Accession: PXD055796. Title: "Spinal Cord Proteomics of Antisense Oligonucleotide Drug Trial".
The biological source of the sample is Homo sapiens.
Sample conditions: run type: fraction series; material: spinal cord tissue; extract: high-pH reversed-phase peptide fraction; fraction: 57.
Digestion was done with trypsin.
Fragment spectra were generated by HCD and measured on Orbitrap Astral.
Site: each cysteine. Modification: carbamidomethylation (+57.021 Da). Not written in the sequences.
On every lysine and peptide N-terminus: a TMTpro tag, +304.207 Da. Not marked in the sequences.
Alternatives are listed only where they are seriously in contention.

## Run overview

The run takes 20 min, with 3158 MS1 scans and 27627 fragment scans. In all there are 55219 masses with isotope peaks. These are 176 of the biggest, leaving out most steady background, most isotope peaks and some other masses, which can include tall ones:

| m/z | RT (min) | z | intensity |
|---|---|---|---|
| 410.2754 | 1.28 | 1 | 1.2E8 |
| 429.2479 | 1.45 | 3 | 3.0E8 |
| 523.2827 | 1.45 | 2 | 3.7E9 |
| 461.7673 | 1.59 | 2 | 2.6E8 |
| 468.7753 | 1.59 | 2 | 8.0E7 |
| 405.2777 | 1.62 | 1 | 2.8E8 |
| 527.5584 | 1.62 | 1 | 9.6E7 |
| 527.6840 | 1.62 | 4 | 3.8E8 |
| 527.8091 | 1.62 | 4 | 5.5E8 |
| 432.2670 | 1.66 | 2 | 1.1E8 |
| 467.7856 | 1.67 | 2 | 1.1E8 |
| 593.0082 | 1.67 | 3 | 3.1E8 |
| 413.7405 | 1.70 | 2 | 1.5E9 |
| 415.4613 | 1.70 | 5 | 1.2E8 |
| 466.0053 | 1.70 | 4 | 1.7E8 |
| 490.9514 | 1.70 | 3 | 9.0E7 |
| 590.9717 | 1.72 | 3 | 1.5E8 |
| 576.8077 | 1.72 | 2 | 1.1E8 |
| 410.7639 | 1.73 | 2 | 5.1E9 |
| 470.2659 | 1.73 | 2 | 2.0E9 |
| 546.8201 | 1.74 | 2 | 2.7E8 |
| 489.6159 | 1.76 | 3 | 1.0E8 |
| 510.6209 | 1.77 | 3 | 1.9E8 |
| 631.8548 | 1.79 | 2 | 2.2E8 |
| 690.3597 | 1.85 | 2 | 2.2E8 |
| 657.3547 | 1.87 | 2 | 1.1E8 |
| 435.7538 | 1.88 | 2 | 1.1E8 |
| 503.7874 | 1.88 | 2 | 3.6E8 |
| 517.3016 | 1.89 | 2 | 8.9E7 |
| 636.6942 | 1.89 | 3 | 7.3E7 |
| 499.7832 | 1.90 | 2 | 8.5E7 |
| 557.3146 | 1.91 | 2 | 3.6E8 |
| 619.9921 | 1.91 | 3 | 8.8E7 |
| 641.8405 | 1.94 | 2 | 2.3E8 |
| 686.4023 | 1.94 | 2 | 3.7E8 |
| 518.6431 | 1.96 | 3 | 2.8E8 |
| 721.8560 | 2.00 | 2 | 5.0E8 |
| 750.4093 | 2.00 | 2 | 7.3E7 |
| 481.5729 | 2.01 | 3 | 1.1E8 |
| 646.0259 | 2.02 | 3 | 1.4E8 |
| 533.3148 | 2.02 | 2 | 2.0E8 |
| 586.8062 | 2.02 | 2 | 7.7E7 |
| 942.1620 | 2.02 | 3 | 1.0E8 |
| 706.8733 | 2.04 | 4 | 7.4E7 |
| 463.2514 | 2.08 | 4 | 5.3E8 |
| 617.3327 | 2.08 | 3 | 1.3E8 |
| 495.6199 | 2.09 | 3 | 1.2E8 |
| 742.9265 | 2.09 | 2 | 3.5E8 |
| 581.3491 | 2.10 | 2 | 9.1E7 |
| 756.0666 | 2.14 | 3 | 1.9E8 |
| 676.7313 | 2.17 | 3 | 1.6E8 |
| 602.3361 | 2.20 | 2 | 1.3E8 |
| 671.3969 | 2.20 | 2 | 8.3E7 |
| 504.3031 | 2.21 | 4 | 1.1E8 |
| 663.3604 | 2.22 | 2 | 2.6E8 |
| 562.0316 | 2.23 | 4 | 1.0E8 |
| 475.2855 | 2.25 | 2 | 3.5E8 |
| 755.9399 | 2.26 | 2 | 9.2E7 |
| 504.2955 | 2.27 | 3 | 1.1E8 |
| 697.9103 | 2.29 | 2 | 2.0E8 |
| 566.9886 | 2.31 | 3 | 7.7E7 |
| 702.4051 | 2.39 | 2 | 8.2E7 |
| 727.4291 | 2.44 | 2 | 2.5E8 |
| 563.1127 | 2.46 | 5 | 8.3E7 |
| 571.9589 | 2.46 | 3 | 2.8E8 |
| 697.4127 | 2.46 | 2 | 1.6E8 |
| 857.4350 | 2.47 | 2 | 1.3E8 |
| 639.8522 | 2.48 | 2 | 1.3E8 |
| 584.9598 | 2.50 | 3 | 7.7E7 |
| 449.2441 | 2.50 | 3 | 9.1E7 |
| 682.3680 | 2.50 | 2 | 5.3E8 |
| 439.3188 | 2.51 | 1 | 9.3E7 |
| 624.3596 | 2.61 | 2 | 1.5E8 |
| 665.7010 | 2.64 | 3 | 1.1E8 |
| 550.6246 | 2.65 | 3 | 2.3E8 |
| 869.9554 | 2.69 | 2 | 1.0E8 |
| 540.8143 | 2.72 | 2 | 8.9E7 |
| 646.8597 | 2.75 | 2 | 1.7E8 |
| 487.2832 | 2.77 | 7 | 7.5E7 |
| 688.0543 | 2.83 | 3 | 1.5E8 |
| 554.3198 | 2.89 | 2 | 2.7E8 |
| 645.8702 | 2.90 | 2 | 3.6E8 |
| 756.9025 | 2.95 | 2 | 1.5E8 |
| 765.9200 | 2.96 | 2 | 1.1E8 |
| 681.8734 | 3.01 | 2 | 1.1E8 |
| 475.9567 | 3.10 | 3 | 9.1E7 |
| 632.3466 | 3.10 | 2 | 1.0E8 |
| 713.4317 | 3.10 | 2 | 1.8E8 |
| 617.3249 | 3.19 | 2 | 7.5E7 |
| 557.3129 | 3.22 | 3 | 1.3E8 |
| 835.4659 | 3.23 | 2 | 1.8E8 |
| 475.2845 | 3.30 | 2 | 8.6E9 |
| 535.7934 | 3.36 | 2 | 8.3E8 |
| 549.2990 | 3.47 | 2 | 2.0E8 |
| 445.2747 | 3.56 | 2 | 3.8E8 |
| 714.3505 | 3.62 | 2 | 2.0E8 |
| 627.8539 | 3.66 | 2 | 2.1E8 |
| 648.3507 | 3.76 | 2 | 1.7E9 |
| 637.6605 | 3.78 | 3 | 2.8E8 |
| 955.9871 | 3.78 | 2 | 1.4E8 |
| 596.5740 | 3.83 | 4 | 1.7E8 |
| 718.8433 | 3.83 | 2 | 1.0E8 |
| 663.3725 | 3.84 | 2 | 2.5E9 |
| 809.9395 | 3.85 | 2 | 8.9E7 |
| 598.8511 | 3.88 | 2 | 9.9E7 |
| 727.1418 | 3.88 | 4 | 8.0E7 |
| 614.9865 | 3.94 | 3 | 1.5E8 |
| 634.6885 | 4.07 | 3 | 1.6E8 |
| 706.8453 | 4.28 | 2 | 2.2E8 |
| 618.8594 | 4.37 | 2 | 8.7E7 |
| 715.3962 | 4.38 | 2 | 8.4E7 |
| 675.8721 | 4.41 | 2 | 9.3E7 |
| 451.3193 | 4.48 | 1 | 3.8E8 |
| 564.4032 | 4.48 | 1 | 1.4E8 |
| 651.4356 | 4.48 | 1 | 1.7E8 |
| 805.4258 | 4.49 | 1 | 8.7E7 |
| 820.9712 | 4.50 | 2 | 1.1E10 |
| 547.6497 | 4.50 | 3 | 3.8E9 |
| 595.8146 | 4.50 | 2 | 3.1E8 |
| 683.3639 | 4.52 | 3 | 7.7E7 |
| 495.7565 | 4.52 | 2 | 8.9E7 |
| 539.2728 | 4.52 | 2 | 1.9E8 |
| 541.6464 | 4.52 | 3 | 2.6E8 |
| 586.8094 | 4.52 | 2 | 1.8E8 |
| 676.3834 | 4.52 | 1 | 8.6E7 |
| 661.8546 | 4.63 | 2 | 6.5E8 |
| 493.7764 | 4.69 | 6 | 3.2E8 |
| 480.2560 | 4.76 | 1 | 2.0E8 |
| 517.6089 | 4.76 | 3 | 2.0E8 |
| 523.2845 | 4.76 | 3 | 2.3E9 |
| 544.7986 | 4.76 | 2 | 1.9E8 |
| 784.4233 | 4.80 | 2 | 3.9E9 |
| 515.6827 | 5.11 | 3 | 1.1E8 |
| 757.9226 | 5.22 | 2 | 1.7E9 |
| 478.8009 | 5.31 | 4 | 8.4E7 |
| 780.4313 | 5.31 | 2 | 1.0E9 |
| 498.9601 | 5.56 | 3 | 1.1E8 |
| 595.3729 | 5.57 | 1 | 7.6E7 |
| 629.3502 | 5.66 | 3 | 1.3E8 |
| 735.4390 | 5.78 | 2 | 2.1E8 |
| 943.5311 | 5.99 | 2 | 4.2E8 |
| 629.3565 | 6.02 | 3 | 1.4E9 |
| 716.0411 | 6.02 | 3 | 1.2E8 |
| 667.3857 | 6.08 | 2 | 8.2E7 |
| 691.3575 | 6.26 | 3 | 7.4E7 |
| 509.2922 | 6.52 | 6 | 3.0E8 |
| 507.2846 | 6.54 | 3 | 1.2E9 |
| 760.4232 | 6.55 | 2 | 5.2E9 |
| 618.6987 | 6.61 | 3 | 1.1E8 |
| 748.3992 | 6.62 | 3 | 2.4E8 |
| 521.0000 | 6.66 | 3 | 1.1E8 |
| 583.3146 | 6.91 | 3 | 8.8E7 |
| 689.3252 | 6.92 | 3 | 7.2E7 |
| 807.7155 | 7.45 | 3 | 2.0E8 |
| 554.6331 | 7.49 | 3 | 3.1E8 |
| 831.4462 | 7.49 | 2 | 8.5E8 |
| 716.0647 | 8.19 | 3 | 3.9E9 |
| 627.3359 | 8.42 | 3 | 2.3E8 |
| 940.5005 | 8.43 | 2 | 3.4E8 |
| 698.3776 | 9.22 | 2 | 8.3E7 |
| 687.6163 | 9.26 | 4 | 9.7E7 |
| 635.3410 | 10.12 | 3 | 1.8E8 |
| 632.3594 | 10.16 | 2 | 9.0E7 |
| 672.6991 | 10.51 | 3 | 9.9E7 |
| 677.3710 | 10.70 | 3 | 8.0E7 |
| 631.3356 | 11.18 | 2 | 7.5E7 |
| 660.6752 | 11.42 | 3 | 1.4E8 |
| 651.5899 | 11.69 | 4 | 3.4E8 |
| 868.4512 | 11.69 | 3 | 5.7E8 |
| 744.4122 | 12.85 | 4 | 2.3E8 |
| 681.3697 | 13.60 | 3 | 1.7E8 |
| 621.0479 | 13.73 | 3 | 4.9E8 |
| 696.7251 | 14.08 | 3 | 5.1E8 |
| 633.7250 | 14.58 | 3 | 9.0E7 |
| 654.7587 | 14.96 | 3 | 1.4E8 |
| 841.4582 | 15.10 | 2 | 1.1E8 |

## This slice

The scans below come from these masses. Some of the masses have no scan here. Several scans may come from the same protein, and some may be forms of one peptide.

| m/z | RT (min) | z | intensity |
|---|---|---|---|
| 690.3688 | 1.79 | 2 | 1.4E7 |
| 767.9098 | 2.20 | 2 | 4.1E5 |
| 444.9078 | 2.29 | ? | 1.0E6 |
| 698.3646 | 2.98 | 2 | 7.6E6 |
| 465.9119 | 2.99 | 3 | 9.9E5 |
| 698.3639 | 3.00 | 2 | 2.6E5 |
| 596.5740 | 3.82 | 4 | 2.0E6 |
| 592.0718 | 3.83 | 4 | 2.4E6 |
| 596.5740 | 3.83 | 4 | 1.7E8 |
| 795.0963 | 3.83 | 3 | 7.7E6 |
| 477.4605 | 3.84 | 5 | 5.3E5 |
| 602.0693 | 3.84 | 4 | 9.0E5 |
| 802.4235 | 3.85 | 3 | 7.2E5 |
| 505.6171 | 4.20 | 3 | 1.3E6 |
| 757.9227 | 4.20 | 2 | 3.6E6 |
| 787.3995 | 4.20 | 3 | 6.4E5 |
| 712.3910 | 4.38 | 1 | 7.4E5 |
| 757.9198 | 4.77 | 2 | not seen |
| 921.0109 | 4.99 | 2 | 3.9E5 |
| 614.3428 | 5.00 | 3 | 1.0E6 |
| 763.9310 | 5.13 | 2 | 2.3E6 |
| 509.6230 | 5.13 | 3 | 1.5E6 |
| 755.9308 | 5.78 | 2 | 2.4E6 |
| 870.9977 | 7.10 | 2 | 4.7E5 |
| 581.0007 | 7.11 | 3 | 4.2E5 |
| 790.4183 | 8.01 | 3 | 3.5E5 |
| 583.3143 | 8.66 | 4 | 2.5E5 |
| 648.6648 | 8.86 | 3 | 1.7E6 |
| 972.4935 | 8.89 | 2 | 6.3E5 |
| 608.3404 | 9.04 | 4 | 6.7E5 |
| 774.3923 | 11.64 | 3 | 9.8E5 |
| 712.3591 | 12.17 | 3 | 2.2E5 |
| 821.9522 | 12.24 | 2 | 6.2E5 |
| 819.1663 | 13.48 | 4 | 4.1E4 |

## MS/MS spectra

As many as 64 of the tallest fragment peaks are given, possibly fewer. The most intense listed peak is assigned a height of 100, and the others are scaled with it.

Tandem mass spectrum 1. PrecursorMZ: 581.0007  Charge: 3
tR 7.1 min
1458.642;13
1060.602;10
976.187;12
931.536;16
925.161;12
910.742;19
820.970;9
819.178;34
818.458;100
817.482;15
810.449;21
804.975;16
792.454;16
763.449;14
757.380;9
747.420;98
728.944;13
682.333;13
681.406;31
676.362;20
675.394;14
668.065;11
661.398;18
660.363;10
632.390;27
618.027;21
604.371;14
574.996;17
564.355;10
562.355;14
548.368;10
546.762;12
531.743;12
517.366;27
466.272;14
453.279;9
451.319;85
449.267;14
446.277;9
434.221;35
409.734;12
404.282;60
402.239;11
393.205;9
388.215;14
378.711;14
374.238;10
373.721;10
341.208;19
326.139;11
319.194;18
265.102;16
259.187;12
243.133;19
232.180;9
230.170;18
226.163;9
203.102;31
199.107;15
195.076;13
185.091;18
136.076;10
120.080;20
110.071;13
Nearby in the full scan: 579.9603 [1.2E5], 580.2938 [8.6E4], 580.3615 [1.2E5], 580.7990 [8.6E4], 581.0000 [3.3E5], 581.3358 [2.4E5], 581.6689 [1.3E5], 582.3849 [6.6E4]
What each peak is: y1++ = 226.163 | int. IE = 243.133 | y3++ = 341.208 | b1+ = 404.282 | y1+ = 451.319 | b2+ = 517.366 | y2-H2O+ = 562.355 | parent-H2O+++ = 574.996 | b3+ = 632.390 | y3+ = 681.406 | b4+ = 747.420 | y4+ = 810.449 | b5+ = 818.458 | b6+ = 931.536
Best match: VLDN(+0.98)AIETEK
How sure: 99%
From: Spectrin beta chain, non-erythrocytic 1 (SPTBN1, Q01082)

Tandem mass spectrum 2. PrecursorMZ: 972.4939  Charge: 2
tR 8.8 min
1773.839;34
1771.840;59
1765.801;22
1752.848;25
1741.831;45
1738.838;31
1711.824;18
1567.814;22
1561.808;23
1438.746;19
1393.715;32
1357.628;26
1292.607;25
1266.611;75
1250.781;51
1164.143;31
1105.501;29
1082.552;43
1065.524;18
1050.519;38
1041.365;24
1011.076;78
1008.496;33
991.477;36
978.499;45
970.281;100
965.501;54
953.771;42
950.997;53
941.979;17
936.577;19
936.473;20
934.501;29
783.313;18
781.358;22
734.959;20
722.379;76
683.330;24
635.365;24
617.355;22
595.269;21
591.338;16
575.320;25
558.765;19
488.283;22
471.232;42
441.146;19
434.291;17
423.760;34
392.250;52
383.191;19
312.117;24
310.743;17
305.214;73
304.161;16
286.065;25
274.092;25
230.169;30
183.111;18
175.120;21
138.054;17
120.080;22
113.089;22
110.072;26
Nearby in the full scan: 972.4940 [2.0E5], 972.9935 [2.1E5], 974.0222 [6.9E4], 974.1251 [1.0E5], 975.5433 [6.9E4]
What each peak is: imm. F = 120.080 | y1+ = 175.120 | y2+ = 304.161 | intact tag = 305.214 | b1+ = 392.250 | y4+ = 488.283 | y5+ = 575.320 | b4-H2O+ = 617.355 | b4+ = 635.365 | y6+ = 722.379 | b6+ = 936.473 | b7+ = 1065.524
Best match: SAATWDERFSALER via the M+1 peak
How sure: 90%
From: Spectrin beta chain, non-erythrocytic 1 (SPTBN1, Q01082)

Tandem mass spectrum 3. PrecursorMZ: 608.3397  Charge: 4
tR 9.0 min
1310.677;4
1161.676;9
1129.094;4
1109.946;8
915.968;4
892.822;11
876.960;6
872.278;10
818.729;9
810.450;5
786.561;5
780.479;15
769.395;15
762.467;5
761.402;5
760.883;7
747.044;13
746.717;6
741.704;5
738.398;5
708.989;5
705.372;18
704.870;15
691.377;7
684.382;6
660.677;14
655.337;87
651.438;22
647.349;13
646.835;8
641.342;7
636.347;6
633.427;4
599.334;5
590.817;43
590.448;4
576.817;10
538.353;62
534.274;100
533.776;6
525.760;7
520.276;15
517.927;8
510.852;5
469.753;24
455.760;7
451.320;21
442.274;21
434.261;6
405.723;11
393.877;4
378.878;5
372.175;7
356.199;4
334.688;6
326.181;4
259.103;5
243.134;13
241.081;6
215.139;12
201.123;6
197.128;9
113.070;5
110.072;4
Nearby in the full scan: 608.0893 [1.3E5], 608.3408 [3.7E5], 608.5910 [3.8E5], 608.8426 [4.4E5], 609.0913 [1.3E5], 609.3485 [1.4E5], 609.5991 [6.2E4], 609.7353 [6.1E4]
What each peak is: imm. H = 110.072 | int. LS = 201.123 | int. EI-CO = 215.139 | int. EI = 243.134 | b3++ = 334.688 | int. EIE = 372.175 | b5++ = 405.723 | b1+ = 442.274 | y1+ = 451.320 | b6++ = 469.753 | b7-NH3++ = 525.760 | b7++ = 534.274 | y2+ = 538.353 | b8++ = 590.817 | y3-H2O+ = 633.427 | b9-NH3++ = 646.835 | y3+ = 651.438 | b9++ = 655.337 | b10++ = 704.870 | b10++ 13C = 705.372 | b11-NH3++ = 760.883 | y4-H2O+ = 762.467 | b11++ = 769.395 | y4+ = 780.479 | b5+ = 810.450
Best match: HPEAAQEIEVELELSK
How sure: 99%
From: KIF-binding protein (KIFBP, Q96EK5)

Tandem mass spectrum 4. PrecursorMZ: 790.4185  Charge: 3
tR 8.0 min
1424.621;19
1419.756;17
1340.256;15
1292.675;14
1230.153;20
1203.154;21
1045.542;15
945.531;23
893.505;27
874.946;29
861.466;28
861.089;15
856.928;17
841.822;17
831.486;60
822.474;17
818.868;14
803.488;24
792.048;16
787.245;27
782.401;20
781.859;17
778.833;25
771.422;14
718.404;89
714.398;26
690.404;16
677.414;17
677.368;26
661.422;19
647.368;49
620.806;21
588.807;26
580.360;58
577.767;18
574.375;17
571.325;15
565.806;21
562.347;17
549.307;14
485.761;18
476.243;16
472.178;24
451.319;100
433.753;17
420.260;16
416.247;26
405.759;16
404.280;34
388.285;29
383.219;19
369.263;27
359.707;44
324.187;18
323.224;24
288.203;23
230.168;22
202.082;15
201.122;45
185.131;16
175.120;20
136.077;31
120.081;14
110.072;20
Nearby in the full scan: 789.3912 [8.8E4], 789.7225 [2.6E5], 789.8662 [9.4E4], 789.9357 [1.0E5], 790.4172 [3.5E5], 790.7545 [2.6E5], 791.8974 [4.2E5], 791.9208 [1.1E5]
What each peak is: b1+ = 404.280 | y1+ = 451.319 | y2-H2O+ = 562.347 | y2+ = 580.360 | b3+ = 647.368 | y3-H2O+ = 690.404 | b4+ = 718.404 | a5+ = 803.488 | y4+ = 822.474 | b5+ = 831.486 | y5+ = 893.505 | b6+ = 945.531
Best match: VENALNSIDSEANQEK
How sure: 99%
From: Protein Shroom4 (SHROOM4, Q9ULL8)

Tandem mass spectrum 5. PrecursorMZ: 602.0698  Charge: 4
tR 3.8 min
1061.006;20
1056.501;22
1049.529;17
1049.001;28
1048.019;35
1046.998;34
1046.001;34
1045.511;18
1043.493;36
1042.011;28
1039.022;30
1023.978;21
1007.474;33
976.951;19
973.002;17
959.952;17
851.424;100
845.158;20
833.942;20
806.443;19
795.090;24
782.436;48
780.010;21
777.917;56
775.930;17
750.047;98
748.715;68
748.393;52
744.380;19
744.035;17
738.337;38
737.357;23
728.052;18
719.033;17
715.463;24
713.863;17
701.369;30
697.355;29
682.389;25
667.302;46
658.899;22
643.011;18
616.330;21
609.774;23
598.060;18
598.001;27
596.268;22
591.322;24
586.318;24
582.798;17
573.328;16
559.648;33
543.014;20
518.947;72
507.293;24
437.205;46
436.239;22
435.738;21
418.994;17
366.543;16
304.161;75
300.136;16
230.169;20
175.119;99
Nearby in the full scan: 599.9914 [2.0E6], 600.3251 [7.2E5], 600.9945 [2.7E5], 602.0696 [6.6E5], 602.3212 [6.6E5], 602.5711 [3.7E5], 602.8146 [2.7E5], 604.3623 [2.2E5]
What each peak is: y1+ = 175.119 | y2+ = 304.161 | b8+++ = 518.947 | y4+ = 596.268 | y10++ = 609.774 | b6++ = 658.899 | y5+ = 667.302 | b13+++ = 701.369 | y6+ = 738.337 | b14+++ = 744.380 | b8++ = 777.917 | y7+ = 851.424
Best match: KHEAIETDIAAYEER with a sodium ion in place of a proton (+21.982 Da) (unlocalised)
How sure: 90%
From: Spectrin beta chain, non-erythrocytic 1 (SPTBN1, Q01082)

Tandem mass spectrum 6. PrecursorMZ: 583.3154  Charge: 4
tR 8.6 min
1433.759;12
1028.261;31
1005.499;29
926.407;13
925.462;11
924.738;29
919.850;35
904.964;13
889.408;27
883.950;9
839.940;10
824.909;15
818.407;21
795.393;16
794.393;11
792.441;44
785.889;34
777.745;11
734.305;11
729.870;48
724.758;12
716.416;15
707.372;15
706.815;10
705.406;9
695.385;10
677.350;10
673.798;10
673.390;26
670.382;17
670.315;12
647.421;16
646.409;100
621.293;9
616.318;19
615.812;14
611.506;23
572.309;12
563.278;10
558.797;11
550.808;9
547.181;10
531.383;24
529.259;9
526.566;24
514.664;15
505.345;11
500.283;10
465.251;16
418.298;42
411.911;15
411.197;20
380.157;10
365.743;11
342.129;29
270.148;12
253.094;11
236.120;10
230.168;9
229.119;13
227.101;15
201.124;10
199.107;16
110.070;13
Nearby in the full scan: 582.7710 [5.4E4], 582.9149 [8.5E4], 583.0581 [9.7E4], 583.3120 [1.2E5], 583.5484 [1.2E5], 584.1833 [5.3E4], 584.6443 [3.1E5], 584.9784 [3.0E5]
What each peak is: imm. H = 110.070 | int. DPE = 342.129 | b1+ = 418.298 | y5++ = 465.251 | b2+ = 531.383 | y7++ = 572.309 | y8++ = 615.812 | y8++ 13C = 616.318 | b3+ = 646.409 | y3+ = 695.385 | y10++ = 729.870 | y11-NH3++ = 785.889 | y4+ = 792.441 | y11++ = 794.393
Best match: LLDPEDISVDHPDEK
How sure: 99%
From: Spectrin beta chain, non-erythrocytic 1 (SPTBN1, Q01082)

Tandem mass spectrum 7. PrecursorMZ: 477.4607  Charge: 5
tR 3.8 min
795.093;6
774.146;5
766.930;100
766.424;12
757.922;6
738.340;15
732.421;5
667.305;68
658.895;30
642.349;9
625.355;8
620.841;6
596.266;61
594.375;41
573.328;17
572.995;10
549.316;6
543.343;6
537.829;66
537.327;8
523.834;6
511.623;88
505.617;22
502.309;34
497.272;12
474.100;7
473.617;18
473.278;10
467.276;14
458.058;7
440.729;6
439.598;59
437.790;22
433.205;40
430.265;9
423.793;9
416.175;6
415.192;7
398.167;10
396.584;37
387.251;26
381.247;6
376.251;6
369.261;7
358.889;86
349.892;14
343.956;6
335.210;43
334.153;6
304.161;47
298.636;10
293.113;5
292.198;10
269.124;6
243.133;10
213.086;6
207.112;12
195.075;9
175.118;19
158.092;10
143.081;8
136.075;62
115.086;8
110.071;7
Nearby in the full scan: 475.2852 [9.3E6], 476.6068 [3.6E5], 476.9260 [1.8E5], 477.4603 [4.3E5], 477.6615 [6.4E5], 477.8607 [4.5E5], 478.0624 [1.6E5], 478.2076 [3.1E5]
Compared with scan 5, this peptide measures about 21.98 Da lighter. The peaks in common include that scan's b6++, y1+, y2+, y4+, y5+ and y6+. Shifted by that mass, divided by the ion's charge: scan 5's b8++ to 766.930, b8+++ to 511.623.
What each peak is: imm. H = 110.071 | int. AA-CO = 115.086 | imm. Y = 136.075 | int. AA = 143.081 | y1-NH3+ = 158.092 | y1+ = 175.118 | int. IE = 243.133 | b2+++ = 292.198 | int. YE = 293.113 | y4++ = 298.636 | y2+ = 304.161 | y5++ = 334.153 | b3+++ = 335.210 | b4+++ = 358.889 | b1++ = 369.261 | b5+++ = 396.584 | y3-H2O+ = 415.192 | y3-NH3+ = 416.175 | y3+ = 433.205 | b2++ = 437.790 | b6+++ = 439.598 | b7+++ = 473.278 | b3++ = 502.309 | b8+++ = 511.623 | b4++ = 537.829 | b9+++ = 549.316 | b10+++ = 572.995 | b10+++ 13C = 573.328 | b5++ = 594.375 | y4+ = 596.266 | b6++ = 658.895 | y5+ = 667.305 | y6+ = 738.340 | b8-H2O++ = 757.922 | b8++ = 766.930 | parent+++ = 795.093
Best match: KHEAIETDIAAYEER
How sure: 99%
From: Spectrin beta chain, non-erythrocytic 1 (SPTBN1, Q01082)

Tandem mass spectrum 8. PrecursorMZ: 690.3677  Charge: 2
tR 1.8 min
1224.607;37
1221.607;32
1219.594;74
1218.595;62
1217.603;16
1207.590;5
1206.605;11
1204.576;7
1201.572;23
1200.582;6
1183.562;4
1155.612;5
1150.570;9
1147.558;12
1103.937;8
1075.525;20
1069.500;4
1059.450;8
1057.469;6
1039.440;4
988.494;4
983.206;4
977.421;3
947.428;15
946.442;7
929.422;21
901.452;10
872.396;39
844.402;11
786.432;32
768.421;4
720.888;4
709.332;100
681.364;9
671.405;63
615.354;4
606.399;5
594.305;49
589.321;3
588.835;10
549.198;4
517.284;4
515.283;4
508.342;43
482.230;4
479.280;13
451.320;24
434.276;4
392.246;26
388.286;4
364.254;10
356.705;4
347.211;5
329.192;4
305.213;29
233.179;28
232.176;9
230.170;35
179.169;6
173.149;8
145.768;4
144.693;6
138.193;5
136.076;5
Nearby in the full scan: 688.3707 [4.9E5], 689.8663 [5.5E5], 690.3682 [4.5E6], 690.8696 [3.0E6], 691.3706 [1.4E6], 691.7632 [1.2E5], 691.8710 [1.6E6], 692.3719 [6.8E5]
What each peak is: imm. Y = 136.076 | intact tag = 305.213 | a1+ = 364.254 | b1+ = 392.246 | y1+ = 451.320 | b2+ = 479.280 | y2+ = 508.342 | b3+ = 594.305 | y3+ = 671.405 | parent-H2O++ = 681.364 | b4+ = 709.332 | y4-H2O+ = 768.421 | y4+ = 786.432 | a5+ = 844.402 | b5+ = 872.396 | y5+ = 901.452 | b6+ = 929.422 | y6+ = 988.494
Best match: SSDDYGK
How sure: 99%
From: Spectrin beta chain, non-erythrocytic 1 (SPTBN1, Q01082)

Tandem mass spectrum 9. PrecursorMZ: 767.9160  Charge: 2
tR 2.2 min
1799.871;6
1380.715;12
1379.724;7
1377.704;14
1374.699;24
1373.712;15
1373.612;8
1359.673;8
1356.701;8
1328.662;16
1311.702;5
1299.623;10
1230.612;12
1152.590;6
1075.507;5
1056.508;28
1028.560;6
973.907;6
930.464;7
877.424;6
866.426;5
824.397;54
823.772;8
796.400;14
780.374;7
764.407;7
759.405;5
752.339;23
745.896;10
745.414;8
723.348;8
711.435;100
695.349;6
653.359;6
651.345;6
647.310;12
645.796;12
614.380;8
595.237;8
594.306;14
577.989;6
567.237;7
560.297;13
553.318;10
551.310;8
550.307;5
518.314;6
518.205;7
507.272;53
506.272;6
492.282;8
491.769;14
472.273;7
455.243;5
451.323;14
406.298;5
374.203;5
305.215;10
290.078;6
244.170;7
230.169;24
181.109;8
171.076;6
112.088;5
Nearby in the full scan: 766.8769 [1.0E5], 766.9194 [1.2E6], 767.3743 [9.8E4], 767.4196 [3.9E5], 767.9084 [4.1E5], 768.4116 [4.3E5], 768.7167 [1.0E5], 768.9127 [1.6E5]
What each peak is: intact tag = 305.215 | y1+ = 451.323 | y6-NH3++ = 506.272 | b2+ = 507.272 | b3+ = 594.306 | y2+ = 614.380 | a4+ = 695.349 | y3+ = 711.435 | b4+ = 723.348 | parent-NH3++ = 759.405 | a5+ = 796.400 | b5+ = 824.397 | y6+ = 1028.560
Best match: SDSETPYK
How sure: 99%
From: Cytochrome c oxidase assembly protein COX18, mitochondrial (COX18, Q8N8Q8)

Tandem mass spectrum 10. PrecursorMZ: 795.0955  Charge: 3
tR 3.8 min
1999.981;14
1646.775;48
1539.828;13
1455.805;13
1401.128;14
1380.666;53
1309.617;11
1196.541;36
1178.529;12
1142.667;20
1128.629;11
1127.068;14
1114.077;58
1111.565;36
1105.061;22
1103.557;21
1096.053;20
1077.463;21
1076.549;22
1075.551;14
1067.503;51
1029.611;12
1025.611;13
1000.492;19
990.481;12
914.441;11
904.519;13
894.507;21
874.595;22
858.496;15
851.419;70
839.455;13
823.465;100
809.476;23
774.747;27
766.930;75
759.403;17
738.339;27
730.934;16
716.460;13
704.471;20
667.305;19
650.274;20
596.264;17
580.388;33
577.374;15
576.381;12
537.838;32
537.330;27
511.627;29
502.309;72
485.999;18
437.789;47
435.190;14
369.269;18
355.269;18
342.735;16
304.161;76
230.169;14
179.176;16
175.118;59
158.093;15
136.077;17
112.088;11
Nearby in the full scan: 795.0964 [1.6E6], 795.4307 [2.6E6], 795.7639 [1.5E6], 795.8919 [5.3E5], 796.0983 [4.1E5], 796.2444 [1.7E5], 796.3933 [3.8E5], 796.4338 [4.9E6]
Same neutral mass as scan 7, at another charge and at about the same time. Recurring here: scan 7's b3++, b4++, b8++, y1+, y2+, y4+, y5+ and y6+.
What each peak is: imm. R-NH3 = 112.088 | imm. Y = 136.077 | y1-NH3+ = 158.093 | y1+ = 175.118 | y2+ = 304.161 | b1++ = 369.269 | b2++ = 437.789 | b3++ = 502.309 | b4++ = 537.838 | y4+ = 596.264 | y5-NH3+ = 650.274 | y5+ = 667.305 | y6+ = 738.339 | b8++ = 766.930 | b9++ = 823.465 | y7+ = 851.419 | b11++ = 894.507 | y9+ = 1067.503 | y10-H2O+ = 1178.529 | y10+ = 1196.541 | y11+ = 1309.617 | y12+ = 1380.666 | y14+ = 1646.775
Best match: KHEAIETDIAAYEER
How sure: 99%
From: Spectrin beta chain, non-erythrocytic 1 (SPTBN1, Q01082)

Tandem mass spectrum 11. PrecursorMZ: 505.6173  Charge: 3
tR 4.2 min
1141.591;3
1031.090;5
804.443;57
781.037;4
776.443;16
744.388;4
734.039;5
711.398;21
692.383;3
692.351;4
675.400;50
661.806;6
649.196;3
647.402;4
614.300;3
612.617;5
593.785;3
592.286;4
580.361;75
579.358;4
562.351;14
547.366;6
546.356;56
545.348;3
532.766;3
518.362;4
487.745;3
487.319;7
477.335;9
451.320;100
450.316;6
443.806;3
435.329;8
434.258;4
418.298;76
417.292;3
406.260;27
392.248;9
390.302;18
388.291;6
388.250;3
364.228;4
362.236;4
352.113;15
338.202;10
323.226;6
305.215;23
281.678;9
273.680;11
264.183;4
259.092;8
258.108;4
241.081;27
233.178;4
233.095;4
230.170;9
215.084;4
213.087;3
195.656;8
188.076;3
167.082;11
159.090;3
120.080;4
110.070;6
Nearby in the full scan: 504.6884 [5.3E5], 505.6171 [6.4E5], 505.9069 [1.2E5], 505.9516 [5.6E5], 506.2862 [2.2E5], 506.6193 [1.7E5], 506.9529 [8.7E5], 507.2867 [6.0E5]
What each peak is: int. EE-H2O = 241.081 | int. QE = 258.108 | int. EE = 259.092 | y2-H2O++ = 281.678 | intact tag = 305.215 | a1+ = 390.302 | b1+ = 418.298 | y1+ = 451.320 | a2+ = 518.362 | b2+ = 546.356 | y2-H2O+ = 562.351 | y2+ = 580.361 | a3+ = 647.402 | b3+ = 675.400 | y3+ = 711.398 | a4+ = 776.443 | b4+ = 804.443
Best match: IQEEMEK
How sure: 99%
From: Unconventional myosin-VI (MYO6, Q9UM54)

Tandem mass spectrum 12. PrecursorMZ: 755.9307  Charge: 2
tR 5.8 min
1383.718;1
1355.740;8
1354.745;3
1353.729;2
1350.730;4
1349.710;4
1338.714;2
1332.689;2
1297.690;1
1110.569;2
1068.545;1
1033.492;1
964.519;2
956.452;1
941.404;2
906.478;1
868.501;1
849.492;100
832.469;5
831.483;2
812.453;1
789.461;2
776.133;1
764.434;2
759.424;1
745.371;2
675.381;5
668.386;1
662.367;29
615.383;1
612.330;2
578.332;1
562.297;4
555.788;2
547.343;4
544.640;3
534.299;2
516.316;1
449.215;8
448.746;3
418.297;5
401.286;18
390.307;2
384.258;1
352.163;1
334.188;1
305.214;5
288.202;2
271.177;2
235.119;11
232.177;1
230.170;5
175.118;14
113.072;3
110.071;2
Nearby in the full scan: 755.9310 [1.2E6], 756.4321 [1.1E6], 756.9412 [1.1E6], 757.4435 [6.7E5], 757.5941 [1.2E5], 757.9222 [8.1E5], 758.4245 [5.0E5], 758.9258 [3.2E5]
What each peak is: imm. H = 110.071 | y1+ = 175.118 | int. PH = 235.119 | y2-NH3+ = 271.177 | y2+ = 288.202 | intact tag = 305.214 | int. PHV = 334.188 | int. HVD = 352.163 | y3-NH3+ = 384.258 | a1+ = 390.307 | y3+ = 401.286 | b1+ = 418.297 | b5++ = 448.746 | int. DPHV = 449.215 | y4+ = 516.316 | b2+ = 547.343 | b7++ = 555.788 | int. PHVDI = 562.297 | b8++ = 612.330 | y5+ = 615.383 | b3+ = 662.367 | int. PHVDII = 675.381 | b4+ = 759.424 | y7-H2O+ = 831.483 | y7-NH3+ = 832.469 | y7+ = 849.492 | y8+ = 964.519 | b7+ = 1110.569
Best match: LEDPHVDIIR
How sure: 99%
From: Transmembrane protein 43 (TMEM43, Q9BTV4)

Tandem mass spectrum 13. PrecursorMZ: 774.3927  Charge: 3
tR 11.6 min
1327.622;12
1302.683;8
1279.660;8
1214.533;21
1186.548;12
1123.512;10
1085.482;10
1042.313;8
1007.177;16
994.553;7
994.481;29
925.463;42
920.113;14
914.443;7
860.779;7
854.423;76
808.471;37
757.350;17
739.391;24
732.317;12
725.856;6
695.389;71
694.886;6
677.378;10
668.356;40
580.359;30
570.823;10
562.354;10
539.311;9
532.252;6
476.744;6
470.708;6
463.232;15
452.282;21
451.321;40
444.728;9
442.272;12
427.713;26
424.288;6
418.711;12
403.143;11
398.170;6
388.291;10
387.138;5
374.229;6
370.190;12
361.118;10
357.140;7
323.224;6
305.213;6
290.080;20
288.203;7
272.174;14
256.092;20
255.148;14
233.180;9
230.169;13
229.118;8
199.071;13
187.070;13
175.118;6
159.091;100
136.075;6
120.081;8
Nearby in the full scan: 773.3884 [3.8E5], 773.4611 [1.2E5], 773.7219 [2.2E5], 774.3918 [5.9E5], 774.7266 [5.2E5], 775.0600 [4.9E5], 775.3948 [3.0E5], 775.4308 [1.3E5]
What each peak is: imm. F = 120.081 | imm. W = 159.091 | int. AD = 187.070 | int. ID = 229.118 | int. CE = 290.080 | intact tag = 305.213 | int. ACE = 361.118 | int. SEAD = 403.143 | a1+ = 424.288 | y1+ = 451.321 | b1+ = 452.282 | b2+ = 539.311 | y2-H2O+ = 562.354 | y2+ = 580.359 | b3+ = 668.356 | y3-H2O+ = 677.378 | y3+ = 695.389 | y9-NH3++ = 725.856 | b4+ = 739.391 | y4+ = 808.471 | b5+ = 854.423 | b6+ = 925.463 | y5+ = 994.553 | b7+ = 1085.482 | b8+ = 1214.533 | b9+ = 1327.622
Best match: FSEADACELWIDEK
How sure: 99%
From: Spectrin beta chain, non-erythrocytic 1 (SPTBN1, Q01082)

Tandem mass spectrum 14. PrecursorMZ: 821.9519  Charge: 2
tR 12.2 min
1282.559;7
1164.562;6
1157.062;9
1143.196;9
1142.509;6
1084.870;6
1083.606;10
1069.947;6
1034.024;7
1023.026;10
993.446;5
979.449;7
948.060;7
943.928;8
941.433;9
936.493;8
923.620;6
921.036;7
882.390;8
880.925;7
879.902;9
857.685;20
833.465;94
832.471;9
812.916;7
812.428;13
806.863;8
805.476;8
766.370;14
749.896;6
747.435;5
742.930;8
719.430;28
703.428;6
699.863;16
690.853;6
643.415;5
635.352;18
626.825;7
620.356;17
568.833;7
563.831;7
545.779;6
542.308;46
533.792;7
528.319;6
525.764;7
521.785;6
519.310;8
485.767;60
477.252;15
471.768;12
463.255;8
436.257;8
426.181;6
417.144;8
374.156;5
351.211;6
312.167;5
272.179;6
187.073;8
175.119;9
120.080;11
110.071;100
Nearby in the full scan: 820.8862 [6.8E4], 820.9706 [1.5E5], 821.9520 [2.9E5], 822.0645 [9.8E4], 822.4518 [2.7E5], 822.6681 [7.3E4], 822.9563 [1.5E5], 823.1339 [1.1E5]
What each peak is: imm. H = 110.071 | int. AD = 187.073 | b6-NH3++ = 477.252 | b6++ = 485.767 | b2+ = 519.310 | b7-NH3++ = 533.792 | b7++ = 542.308 | b3+ = 620.356 | b9-NH3++ = 626.825 | b10-H2O++ = 690.853 | b10++ = 699.863 | b4+ = 719.430 | a5+ = 805.476 | b5+ = 833.465 | b7+ = 1083.606
Best match: VDTVNHLADELI
How sure: 99%
From: Spectrin beta chain, non-erythrocytic 1 (SPTBN1, Q01082)

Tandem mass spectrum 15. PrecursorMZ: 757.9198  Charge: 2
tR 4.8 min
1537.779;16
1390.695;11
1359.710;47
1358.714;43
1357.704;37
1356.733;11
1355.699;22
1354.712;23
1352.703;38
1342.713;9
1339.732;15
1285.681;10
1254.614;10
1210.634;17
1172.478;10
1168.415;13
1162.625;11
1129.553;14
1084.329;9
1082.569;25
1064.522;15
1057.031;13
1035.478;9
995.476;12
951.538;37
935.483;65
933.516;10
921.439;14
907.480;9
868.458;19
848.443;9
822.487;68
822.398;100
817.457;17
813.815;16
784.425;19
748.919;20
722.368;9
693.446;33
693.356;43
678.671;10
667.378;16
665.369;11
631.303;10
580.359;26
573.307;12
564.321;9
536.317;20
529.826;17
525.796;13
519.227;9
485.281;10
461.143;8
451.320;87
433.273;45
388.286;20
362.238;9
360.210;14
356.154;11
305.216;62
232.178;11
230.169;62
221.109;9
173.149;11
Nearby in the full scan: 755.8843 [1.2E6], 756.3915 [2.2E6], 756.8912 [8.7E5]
What each peak is: intact tag = 305.216 | b1+ = 362.238 | b2+ = 433.273 | y1+ = 451.320 | a3+ = 536.317 | y2+ = 580.359 | b4+ = 693.356 | y3+ = 693.446 | parent-H2O++ = 748.919 | b5+ = 822.398 | y4+ = 822.487 | y5-H2O+ = 933.516 | b6+ = 935.483 | y5+ = 951.538 | b7+ = 1064.522 | y6+ = 1082.569
Best match: GAMEELEK
How sure: 95%
From: Mothers against decapentaplegic homolog 5 (SMAD5, Q99717) (or a close relative)

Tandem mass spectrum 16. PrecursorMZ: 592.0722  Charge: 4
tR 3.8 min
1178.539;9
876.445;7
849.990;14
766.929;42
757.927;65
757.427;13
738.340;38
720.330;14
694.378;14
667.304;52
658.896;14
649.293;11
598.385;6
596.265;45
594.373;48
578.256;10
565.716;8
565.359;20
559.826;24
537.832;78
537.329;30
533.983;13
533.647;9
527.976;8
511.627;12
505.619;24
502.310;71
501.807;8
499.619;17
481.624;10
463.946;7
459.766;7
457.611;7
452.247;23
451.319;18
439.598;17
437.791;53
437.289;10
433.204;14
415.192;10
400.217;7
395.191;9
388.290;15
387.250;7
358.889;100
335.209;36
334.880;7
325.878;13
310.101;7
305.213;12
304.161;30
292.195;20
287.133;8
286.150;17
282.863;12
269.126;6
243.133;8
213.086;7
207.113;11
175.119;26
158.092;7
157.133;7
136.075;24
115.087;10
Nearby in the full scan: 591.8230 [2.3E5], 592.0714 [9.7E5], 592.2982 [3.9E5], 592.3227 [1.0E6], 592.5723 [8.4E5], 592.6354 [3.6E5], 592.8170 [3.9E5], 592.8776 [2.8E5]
Against scan 10, the neutral mass is about 18.00 Da lighter. Recurring here: that scan's b2++, b3++, b4++, y1+, y2+, y4+, y5+ and y6+. Shifted by that mass, divided by the ion's charge: scan 10's b8++ to 757.927, y10+ to 1178.539.
What each peak is: imm. Y = 136.075 | y1-NH3+ = 158.092 | y1+ = 175.119 | int. ET(-18.01) = 213.086 | int. IE = 243.133 | y2-H2O+ = 286.150 | y2-NH3+ = 287.133 | b2+++ = 292.195 | y2+ = 304.161 | intact tag = 305.213 | b3+++ = 335.209 | b4+++ = 358.889 | y3-H2O+ = 415.192 | y3+ = 433.204 | b2++ = 437.791 | b6+++ = 439.598 | b3++ = 502.310 | b8+++ = 505.619 | b4++ = 537.832 | y4-H2O+ = 578.256 | b5++ = 594.373 | y4+ = 596.265 | y5-H2O+ = 649.293 | b6++ = 658.896 | y5+ = 667.304 | y6-H2O+ = 720.330 | y6+ = 738.340 | b8++ = 757.927 | b10++ = 849.990 | y10+ = 1178.539
Best match: KHEAIET(-18.01)DIAAYEER
How sure: 55%
Competing matches: KHEAIETD(-18.01)IAAYEER (confidence 30%)
From: Spectrin beta chain, non-erythrocytic 1 (SPTBN1, Q01082)

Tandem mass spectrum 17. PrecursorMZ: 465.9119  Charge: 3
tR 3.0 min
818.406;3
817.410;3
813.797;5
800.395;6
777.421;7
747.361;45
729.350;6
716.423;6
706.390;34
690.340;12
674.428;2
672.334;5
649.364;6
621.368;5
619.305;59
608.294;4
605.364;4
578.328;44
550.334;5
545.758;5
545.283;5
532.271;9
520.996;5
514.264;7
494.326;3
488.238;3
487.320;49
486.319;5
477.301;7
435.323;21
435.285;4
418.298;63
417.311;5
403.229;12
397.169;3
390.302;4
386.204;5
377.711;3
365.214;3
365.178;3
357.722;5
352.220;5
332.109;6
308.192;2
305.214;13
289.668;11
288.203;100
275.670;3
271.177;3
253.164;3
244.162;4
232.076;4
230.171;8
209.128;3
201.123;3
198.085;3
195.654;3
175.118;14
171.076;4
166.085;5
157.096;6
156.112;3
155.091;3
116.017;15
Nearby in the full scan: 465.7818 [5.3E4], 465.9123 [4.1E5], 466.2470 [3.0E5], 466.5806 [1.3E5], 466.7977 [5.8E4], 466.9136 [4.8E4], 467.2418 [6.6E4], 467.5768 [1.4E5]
What each peak is: y1+ = 175.118 | int. CA = 232.076 | y2-NH3+ = 271.177 | y2+ = 288.203 | intact tag = 305.214 | int. SED = 332.109 | y7-H2O++ = 365.178 | y3-NH3+ = 386.204 | a1+ = 390.302 | y3+ = 403.229 | b1+ = 418.298 | y4-H2O+ = 514.264 | y4+ = 532.271 | a2+ = 550.334 | b2+ = 578.328 | y5+ = 619.305 | a3+ = 621.368 | b3+ = 649.364 | y6-H2O+ = 672.334 | y6+ = 690.340 | b4+ = 706.390 | y7-H2O+ = 729.350 | y7+ = 747.361 | b5+ = 777.421 | y8-H2O+ = 800.395 | y8+ = 818.406
Best match: LCAGASEDIR
How sure: 99%
From: Unconventional myosin-VI (MYO6, Q9UM54)

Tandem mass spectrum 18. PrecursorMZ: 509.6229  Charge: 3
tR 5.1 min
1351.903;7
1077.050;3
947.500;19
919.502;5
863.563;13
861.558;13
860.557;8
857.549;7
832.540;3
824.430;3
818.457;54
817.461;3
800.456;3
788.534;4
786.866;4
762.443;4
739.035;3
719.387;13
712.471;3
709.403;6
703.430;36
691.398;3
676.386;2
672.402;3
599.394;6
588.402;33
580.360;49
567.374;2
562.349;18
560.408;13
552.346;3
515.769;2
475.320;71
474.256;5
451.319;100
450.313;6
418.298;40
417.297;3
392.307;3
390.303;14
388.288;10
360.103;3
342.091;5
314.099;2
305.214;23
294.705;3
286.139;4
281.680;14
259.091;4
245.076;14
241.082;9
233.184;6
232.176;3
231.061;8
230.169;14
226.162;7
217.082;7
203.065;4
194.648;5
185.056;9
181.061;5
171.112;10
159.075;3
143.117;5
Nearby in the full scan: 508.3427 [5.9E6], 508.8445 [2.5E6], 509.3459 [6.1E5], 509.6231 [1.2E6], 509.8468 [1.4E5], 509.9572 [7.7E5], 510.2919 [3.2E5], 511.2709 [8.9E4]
What each peak is: int. GL-CO = 143.117 | int. GL = 171.112 | int. DD-CO = 203.065 | int. DE-CO = 217.082 | y1++ = 226.162 | int. DD = 231.061 | int. EE-H2O = 241.082 | int. DE = 245.076 | int. EE = 259.091 | y2-H2O++ = 281.680 | int. GLD = 286.139 | intact tag = 305.214 | int. DDE-H2O = 342.091 | int. DDE = 360.103 | a1+ = 390.303 | b1+ = 418.298 | y1+ = 451.319 | b2+ = 475.320 | a3+ = 560.408 | y2-H2O+ = 562.349 | y2+ = 580.360 | b3+ = 588.402 | y3-H2O+ = 691.398 | b4+ = 703.430 | y3+ = 709.403 | b5+ = 818.457 | y4+ = 824.430 | a6+ = 919.502 | b6+ = 947.500
Best match: IGLDDEEK
How sure: 99%
From: Unconventional myosin-VI (MYO6, Q9UM54)

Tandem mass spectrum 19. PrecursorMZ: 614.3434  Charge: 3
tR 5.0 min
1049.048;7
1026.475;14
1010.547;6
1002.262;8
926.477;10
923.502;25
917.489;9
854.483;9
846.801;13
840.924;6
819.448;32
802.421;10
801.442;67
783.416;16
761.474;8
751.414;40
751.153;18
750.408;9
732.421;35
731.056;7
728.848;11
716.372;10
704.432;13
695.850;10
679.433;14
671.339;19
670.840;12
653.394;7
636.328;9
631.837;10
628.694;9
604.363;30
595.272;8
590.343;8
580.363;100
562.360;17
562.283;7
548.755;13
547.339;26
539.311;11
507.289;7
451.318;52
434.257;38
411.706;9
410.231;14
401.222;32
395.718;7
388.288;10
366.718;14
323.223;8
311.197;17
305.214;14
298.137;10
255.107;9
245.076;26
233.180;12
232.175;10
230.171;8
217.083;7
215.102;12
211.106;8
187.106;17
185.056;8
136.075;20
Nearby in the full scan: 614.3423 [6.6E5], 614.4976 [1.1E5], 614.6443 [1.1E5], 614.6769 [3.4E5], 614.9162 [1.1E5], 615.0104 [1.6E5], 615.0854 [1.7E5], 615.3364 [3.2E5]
What each peak is: int. SV = 187.106 | int. VD = 215.102 | int. DE-CO = 217.083 | int. DE = 245.076 | intact tag = 305.214 | b1+ = 434.257 | y1+ = 451.318 | b2+ = 547.339 | y2+ = 580.363 | b3+ = 604.363 | y3+ = 679.433 | b4+ = 732.421 | b5-H2O+ = 801.442 | b5-NH3+ = 802.421 | b5+ = 819.448 | y5+ = 923.502
Best match: EIGQSVDEVEK
How sure: 99%
From: Spectrin beta chain, non-erythrocytic 1 (SPTBN1, Q01082)

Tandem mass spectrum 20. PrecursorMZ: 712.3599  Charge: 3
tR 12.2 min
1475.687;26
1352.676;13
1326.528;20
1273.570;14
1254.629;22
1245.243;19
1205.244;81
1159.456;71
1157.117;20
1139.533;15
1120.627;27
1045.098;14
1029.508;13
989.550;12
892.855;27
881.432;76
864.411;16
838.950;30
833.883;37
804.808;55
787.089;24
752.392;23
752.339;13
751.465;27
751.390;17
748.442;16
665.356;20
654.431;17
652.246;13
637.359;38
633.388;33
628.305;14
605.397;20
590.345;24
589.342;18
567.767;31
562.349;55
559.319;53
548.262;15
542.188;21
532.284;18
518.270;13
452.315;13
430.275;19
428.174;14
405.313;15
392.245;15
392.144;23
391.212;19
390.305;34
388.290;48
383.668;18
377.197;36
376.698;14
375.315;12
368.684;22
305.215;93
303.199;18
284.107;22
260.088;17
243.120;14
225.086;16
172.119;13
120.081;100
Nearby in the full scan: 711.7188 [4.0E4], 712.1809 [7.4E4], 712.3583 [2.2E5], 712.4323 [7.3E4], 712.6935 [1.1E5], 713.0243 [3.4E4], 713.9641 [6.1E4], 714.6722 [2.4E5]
What each peak is: imm. F = 120.081 | intact tag = 305.215 | int. DEF = 392.144 | y2+ = 562.349 | y3+ = 633.388 | b3+ = 637.359 | b4+ = 752.392 | y12-NH3++ = 833.883 | b5-NH3+ = 864.411 | b5+ = 881.432 | b7-H2O+ = 1139.533 | y8+ = 1254.629
Best match: FNADEFEDMVAE(-18.01)K
How sure: 35%
From: Large ribosomal subunit protein uL16 (RPL10, P27635), if the peptide is right

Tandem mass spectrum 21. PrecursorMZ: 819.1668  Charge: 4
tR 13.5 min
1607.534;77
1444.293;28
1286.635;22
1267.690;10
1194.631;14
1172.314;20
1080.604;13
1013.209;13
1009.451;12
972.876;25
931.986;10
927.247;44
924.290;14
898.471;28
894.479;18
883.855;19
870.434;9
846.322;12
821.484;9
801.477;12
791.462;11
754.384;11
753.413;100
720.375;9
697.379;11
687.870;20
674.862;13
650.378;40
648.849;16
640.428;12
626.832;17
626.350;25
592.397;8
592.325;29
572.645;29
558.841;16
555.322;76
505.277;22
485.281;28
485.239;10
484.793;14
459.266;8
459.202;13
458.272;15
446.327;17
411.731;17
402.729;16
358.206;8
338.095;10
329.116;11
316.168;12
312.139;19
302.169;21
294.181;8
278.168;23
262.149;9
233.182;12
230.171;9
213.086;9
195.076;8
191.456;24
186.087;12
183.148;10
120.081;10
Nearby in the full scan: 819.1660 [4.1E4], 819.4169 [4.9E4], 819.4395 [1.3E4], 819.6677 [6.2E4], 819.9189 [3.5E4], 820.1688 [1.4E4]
What each peak is: y2+ = 262.149 | y5++ = 278.168 | int. PPV = 294.181 | b4++ = 402.729 | y4+ = 458.272 | y5+ = 555.322 | b9-H2O++ = 687.870 | b10++ = 753.413 | b13++ = 931.986 | b6+ = 1080.604 | b7+ = 1194.631 | b20-H2O++ = 1286.635
Best match: RLDDYLNTPLLDEIDPDSAEEPPVSR
How sure: 90%
From: Chloride intracellular channel protein 2 (CLIC2, O15247)

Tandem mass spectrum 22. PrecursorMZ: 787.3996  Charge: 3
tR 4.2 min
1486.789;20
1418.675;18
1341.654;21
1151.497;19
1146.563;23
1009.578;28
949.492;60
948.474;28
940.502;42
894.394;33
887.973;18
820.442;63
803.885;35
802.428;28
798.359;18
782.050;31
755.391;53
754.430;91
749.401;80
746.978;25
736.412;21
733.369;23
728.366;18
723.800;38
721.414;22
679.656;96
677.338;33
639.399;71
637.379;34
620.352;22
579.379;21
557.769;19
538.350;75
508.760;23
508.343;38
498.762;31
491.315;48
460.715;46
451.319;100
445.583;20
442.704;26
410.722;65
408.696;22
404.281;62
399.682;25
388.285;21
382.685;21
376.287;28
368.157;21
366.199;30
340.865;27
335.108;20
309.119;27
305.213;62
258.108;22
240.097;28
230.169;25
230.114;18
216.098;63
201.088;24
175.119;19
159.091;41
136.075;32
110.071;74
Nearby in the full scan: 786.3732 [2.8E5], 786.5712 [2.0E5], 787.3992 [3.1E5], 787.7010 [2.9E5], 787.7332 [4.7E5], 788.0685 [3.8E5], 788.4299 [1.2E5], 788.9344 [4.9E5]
What each peak is: imm. W = 159.091 | intact tag = 305.213 | a1+ = 376.287 | b1+ = 404.281 | y1+ = 451.319 | b2+ = 491.315 | y2+ = 538.350 | b3+ = 620.352 | y3+ = 639.399 | y4-H2O+ = 736.412 | b4+ = 749.401 | y4+ = 754.430 | b5-H2O+ = 802.428 | b5+ = 820.442 | y5+ = 940.502 | b6+ = 949.492 | b8-H2O+ = 1146.563
Best match: VSEEAESQQQWDTSK
How sure: 99%
From: Spectrin beta chain, non-erythrocytic 1 (SPTBN1, Q01082)

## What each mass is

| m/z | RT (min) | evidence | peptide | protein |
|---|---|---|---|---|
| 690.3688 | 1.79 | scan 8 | SSDDYGK | SPTBN1 |
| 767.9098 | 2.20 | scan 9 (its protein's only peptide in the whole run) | SDSETPYK | COX18 (rests on one peptide) |
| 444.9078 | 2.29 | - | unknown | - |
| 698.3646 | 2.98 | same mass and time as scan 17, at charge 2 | LCAGASEDIR | MYO6 |
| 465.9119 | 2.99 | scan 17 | LCAGASEDIR | MYO6 |
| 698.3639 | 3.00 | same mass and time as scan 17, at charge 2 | LCAGASEDIR | MYO6 |
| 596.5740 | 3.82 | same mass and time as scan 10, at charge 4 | KHEAIETDIAAYEER | SPTBN1 |
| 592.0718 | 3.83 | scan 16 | KHEAIET(-18.01)DIAAYEER (site uncertain) | SPTBN1 |
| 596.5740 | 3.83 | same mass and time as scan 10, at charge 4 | KHEAIETDIAAYEER | SPTBN1 |
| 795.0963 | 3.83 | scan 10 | KHEAIETDIAAYEER | SPTBN1 |
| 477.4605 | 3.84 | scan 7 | KHEAIETDIAAYEER | SPTBN1 |
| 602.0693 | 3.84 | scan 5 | KHEAIETDIAAYEER and a sodium ion in place of a proton (+21.982 Da), position not fixed by the fragments | SPTBN1 |
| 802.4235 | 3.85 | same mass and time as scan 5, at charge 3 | KHEAIETDIAAYEER with a sodium ion in place of a proton (+21.982 Da); the site is not settled | SPTBN1 |
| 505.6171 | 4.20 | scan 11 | IQEEMEK | MYO6 |
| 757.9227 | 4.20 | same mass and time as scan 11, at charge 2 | IQEEMEK | MYO6 |
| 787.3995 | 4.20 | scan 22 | VSEEAESQQQWDTSK | SPTBN1 |
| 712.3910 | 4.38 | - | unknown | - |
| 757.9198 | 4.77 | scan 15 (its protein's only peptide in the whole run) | GAMEELEK | SMAD5 (or a close relative) (rests on one peptide) |
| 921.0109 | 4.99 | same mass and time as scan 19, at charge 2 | EIGQSVDEVEK | SPTBN1 |
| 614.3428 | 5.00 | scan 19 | EIGQSVDEVEK | SPTBN1 |
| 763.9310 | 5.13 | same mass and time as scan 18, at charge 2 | IGLDDEEK | MYO6 |
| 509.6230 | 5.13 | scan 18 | IGLDDEEK | MYO6 |
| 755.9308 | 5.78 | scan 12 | LEDPHVDIIR | TMEM43 |
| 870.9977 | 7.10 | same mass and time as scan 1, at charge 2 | VLDN(+0.98)AIETEK | SPTBN1 |
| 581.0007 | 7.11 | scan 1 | VLDN(+0.98)AIETEK | SPTBN1 |
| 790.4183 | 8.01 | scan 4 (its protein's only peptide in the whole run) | VENALNSIDSEANQEK | SHROOM4 (rests on one peptide) |
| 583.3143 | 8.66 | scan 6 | LLDPEDISVDHPDEK | SPTBN1 |
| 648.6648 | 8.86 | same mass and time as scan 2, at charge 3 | SAATWDERFSALER via the M+1 peak | SPTBN1 |
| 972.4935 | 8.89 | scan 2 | SAATWDERFSALER via the M+1 peak | SPTBN1 |
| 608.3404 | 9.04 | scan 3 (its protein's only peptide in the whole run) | HPEAAQEIEVELELSK | KIFBP (rests on one peptide) |
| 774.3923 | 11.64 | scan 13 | FSEADACELWIDEK | SPTBN1 |
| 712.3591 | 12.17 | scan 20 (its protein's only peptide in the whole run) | FNADEFEDMVAE(-18.01)K (only a guess) | RPL10, if the peptide is right (rests on one peptide) |
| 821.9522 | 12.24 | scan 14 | VDTVNHLADELI | SPTBN1 |
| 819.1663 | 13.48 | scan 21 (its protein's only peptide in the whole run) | RLDDYLNTPLLDEIDPDSAEEPPVSR | CLIC2 (rests on one peptide) |

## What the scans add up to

- Scans 1, 2, 5, 6, 7, 8, 10, 13, 14, 16, 19 and 22: 9 peptides of Spectrin beta chain, non-erythrocytic 1 (SPTBN1, Q01082). These scans cover residues 250-264, 293-302, 463-477, 662-668, 855-868, 1755-1766, 2044-2054, 2065-2078 and 2109-2123 of its 2364 residues.
- Scans 11, 17 and 18: 3 peptides of Unconventional myosin-VI (MYO6, Q9UM54). These scans cover residues 251-260, 327-334 and 929-935 of its 1294 residues.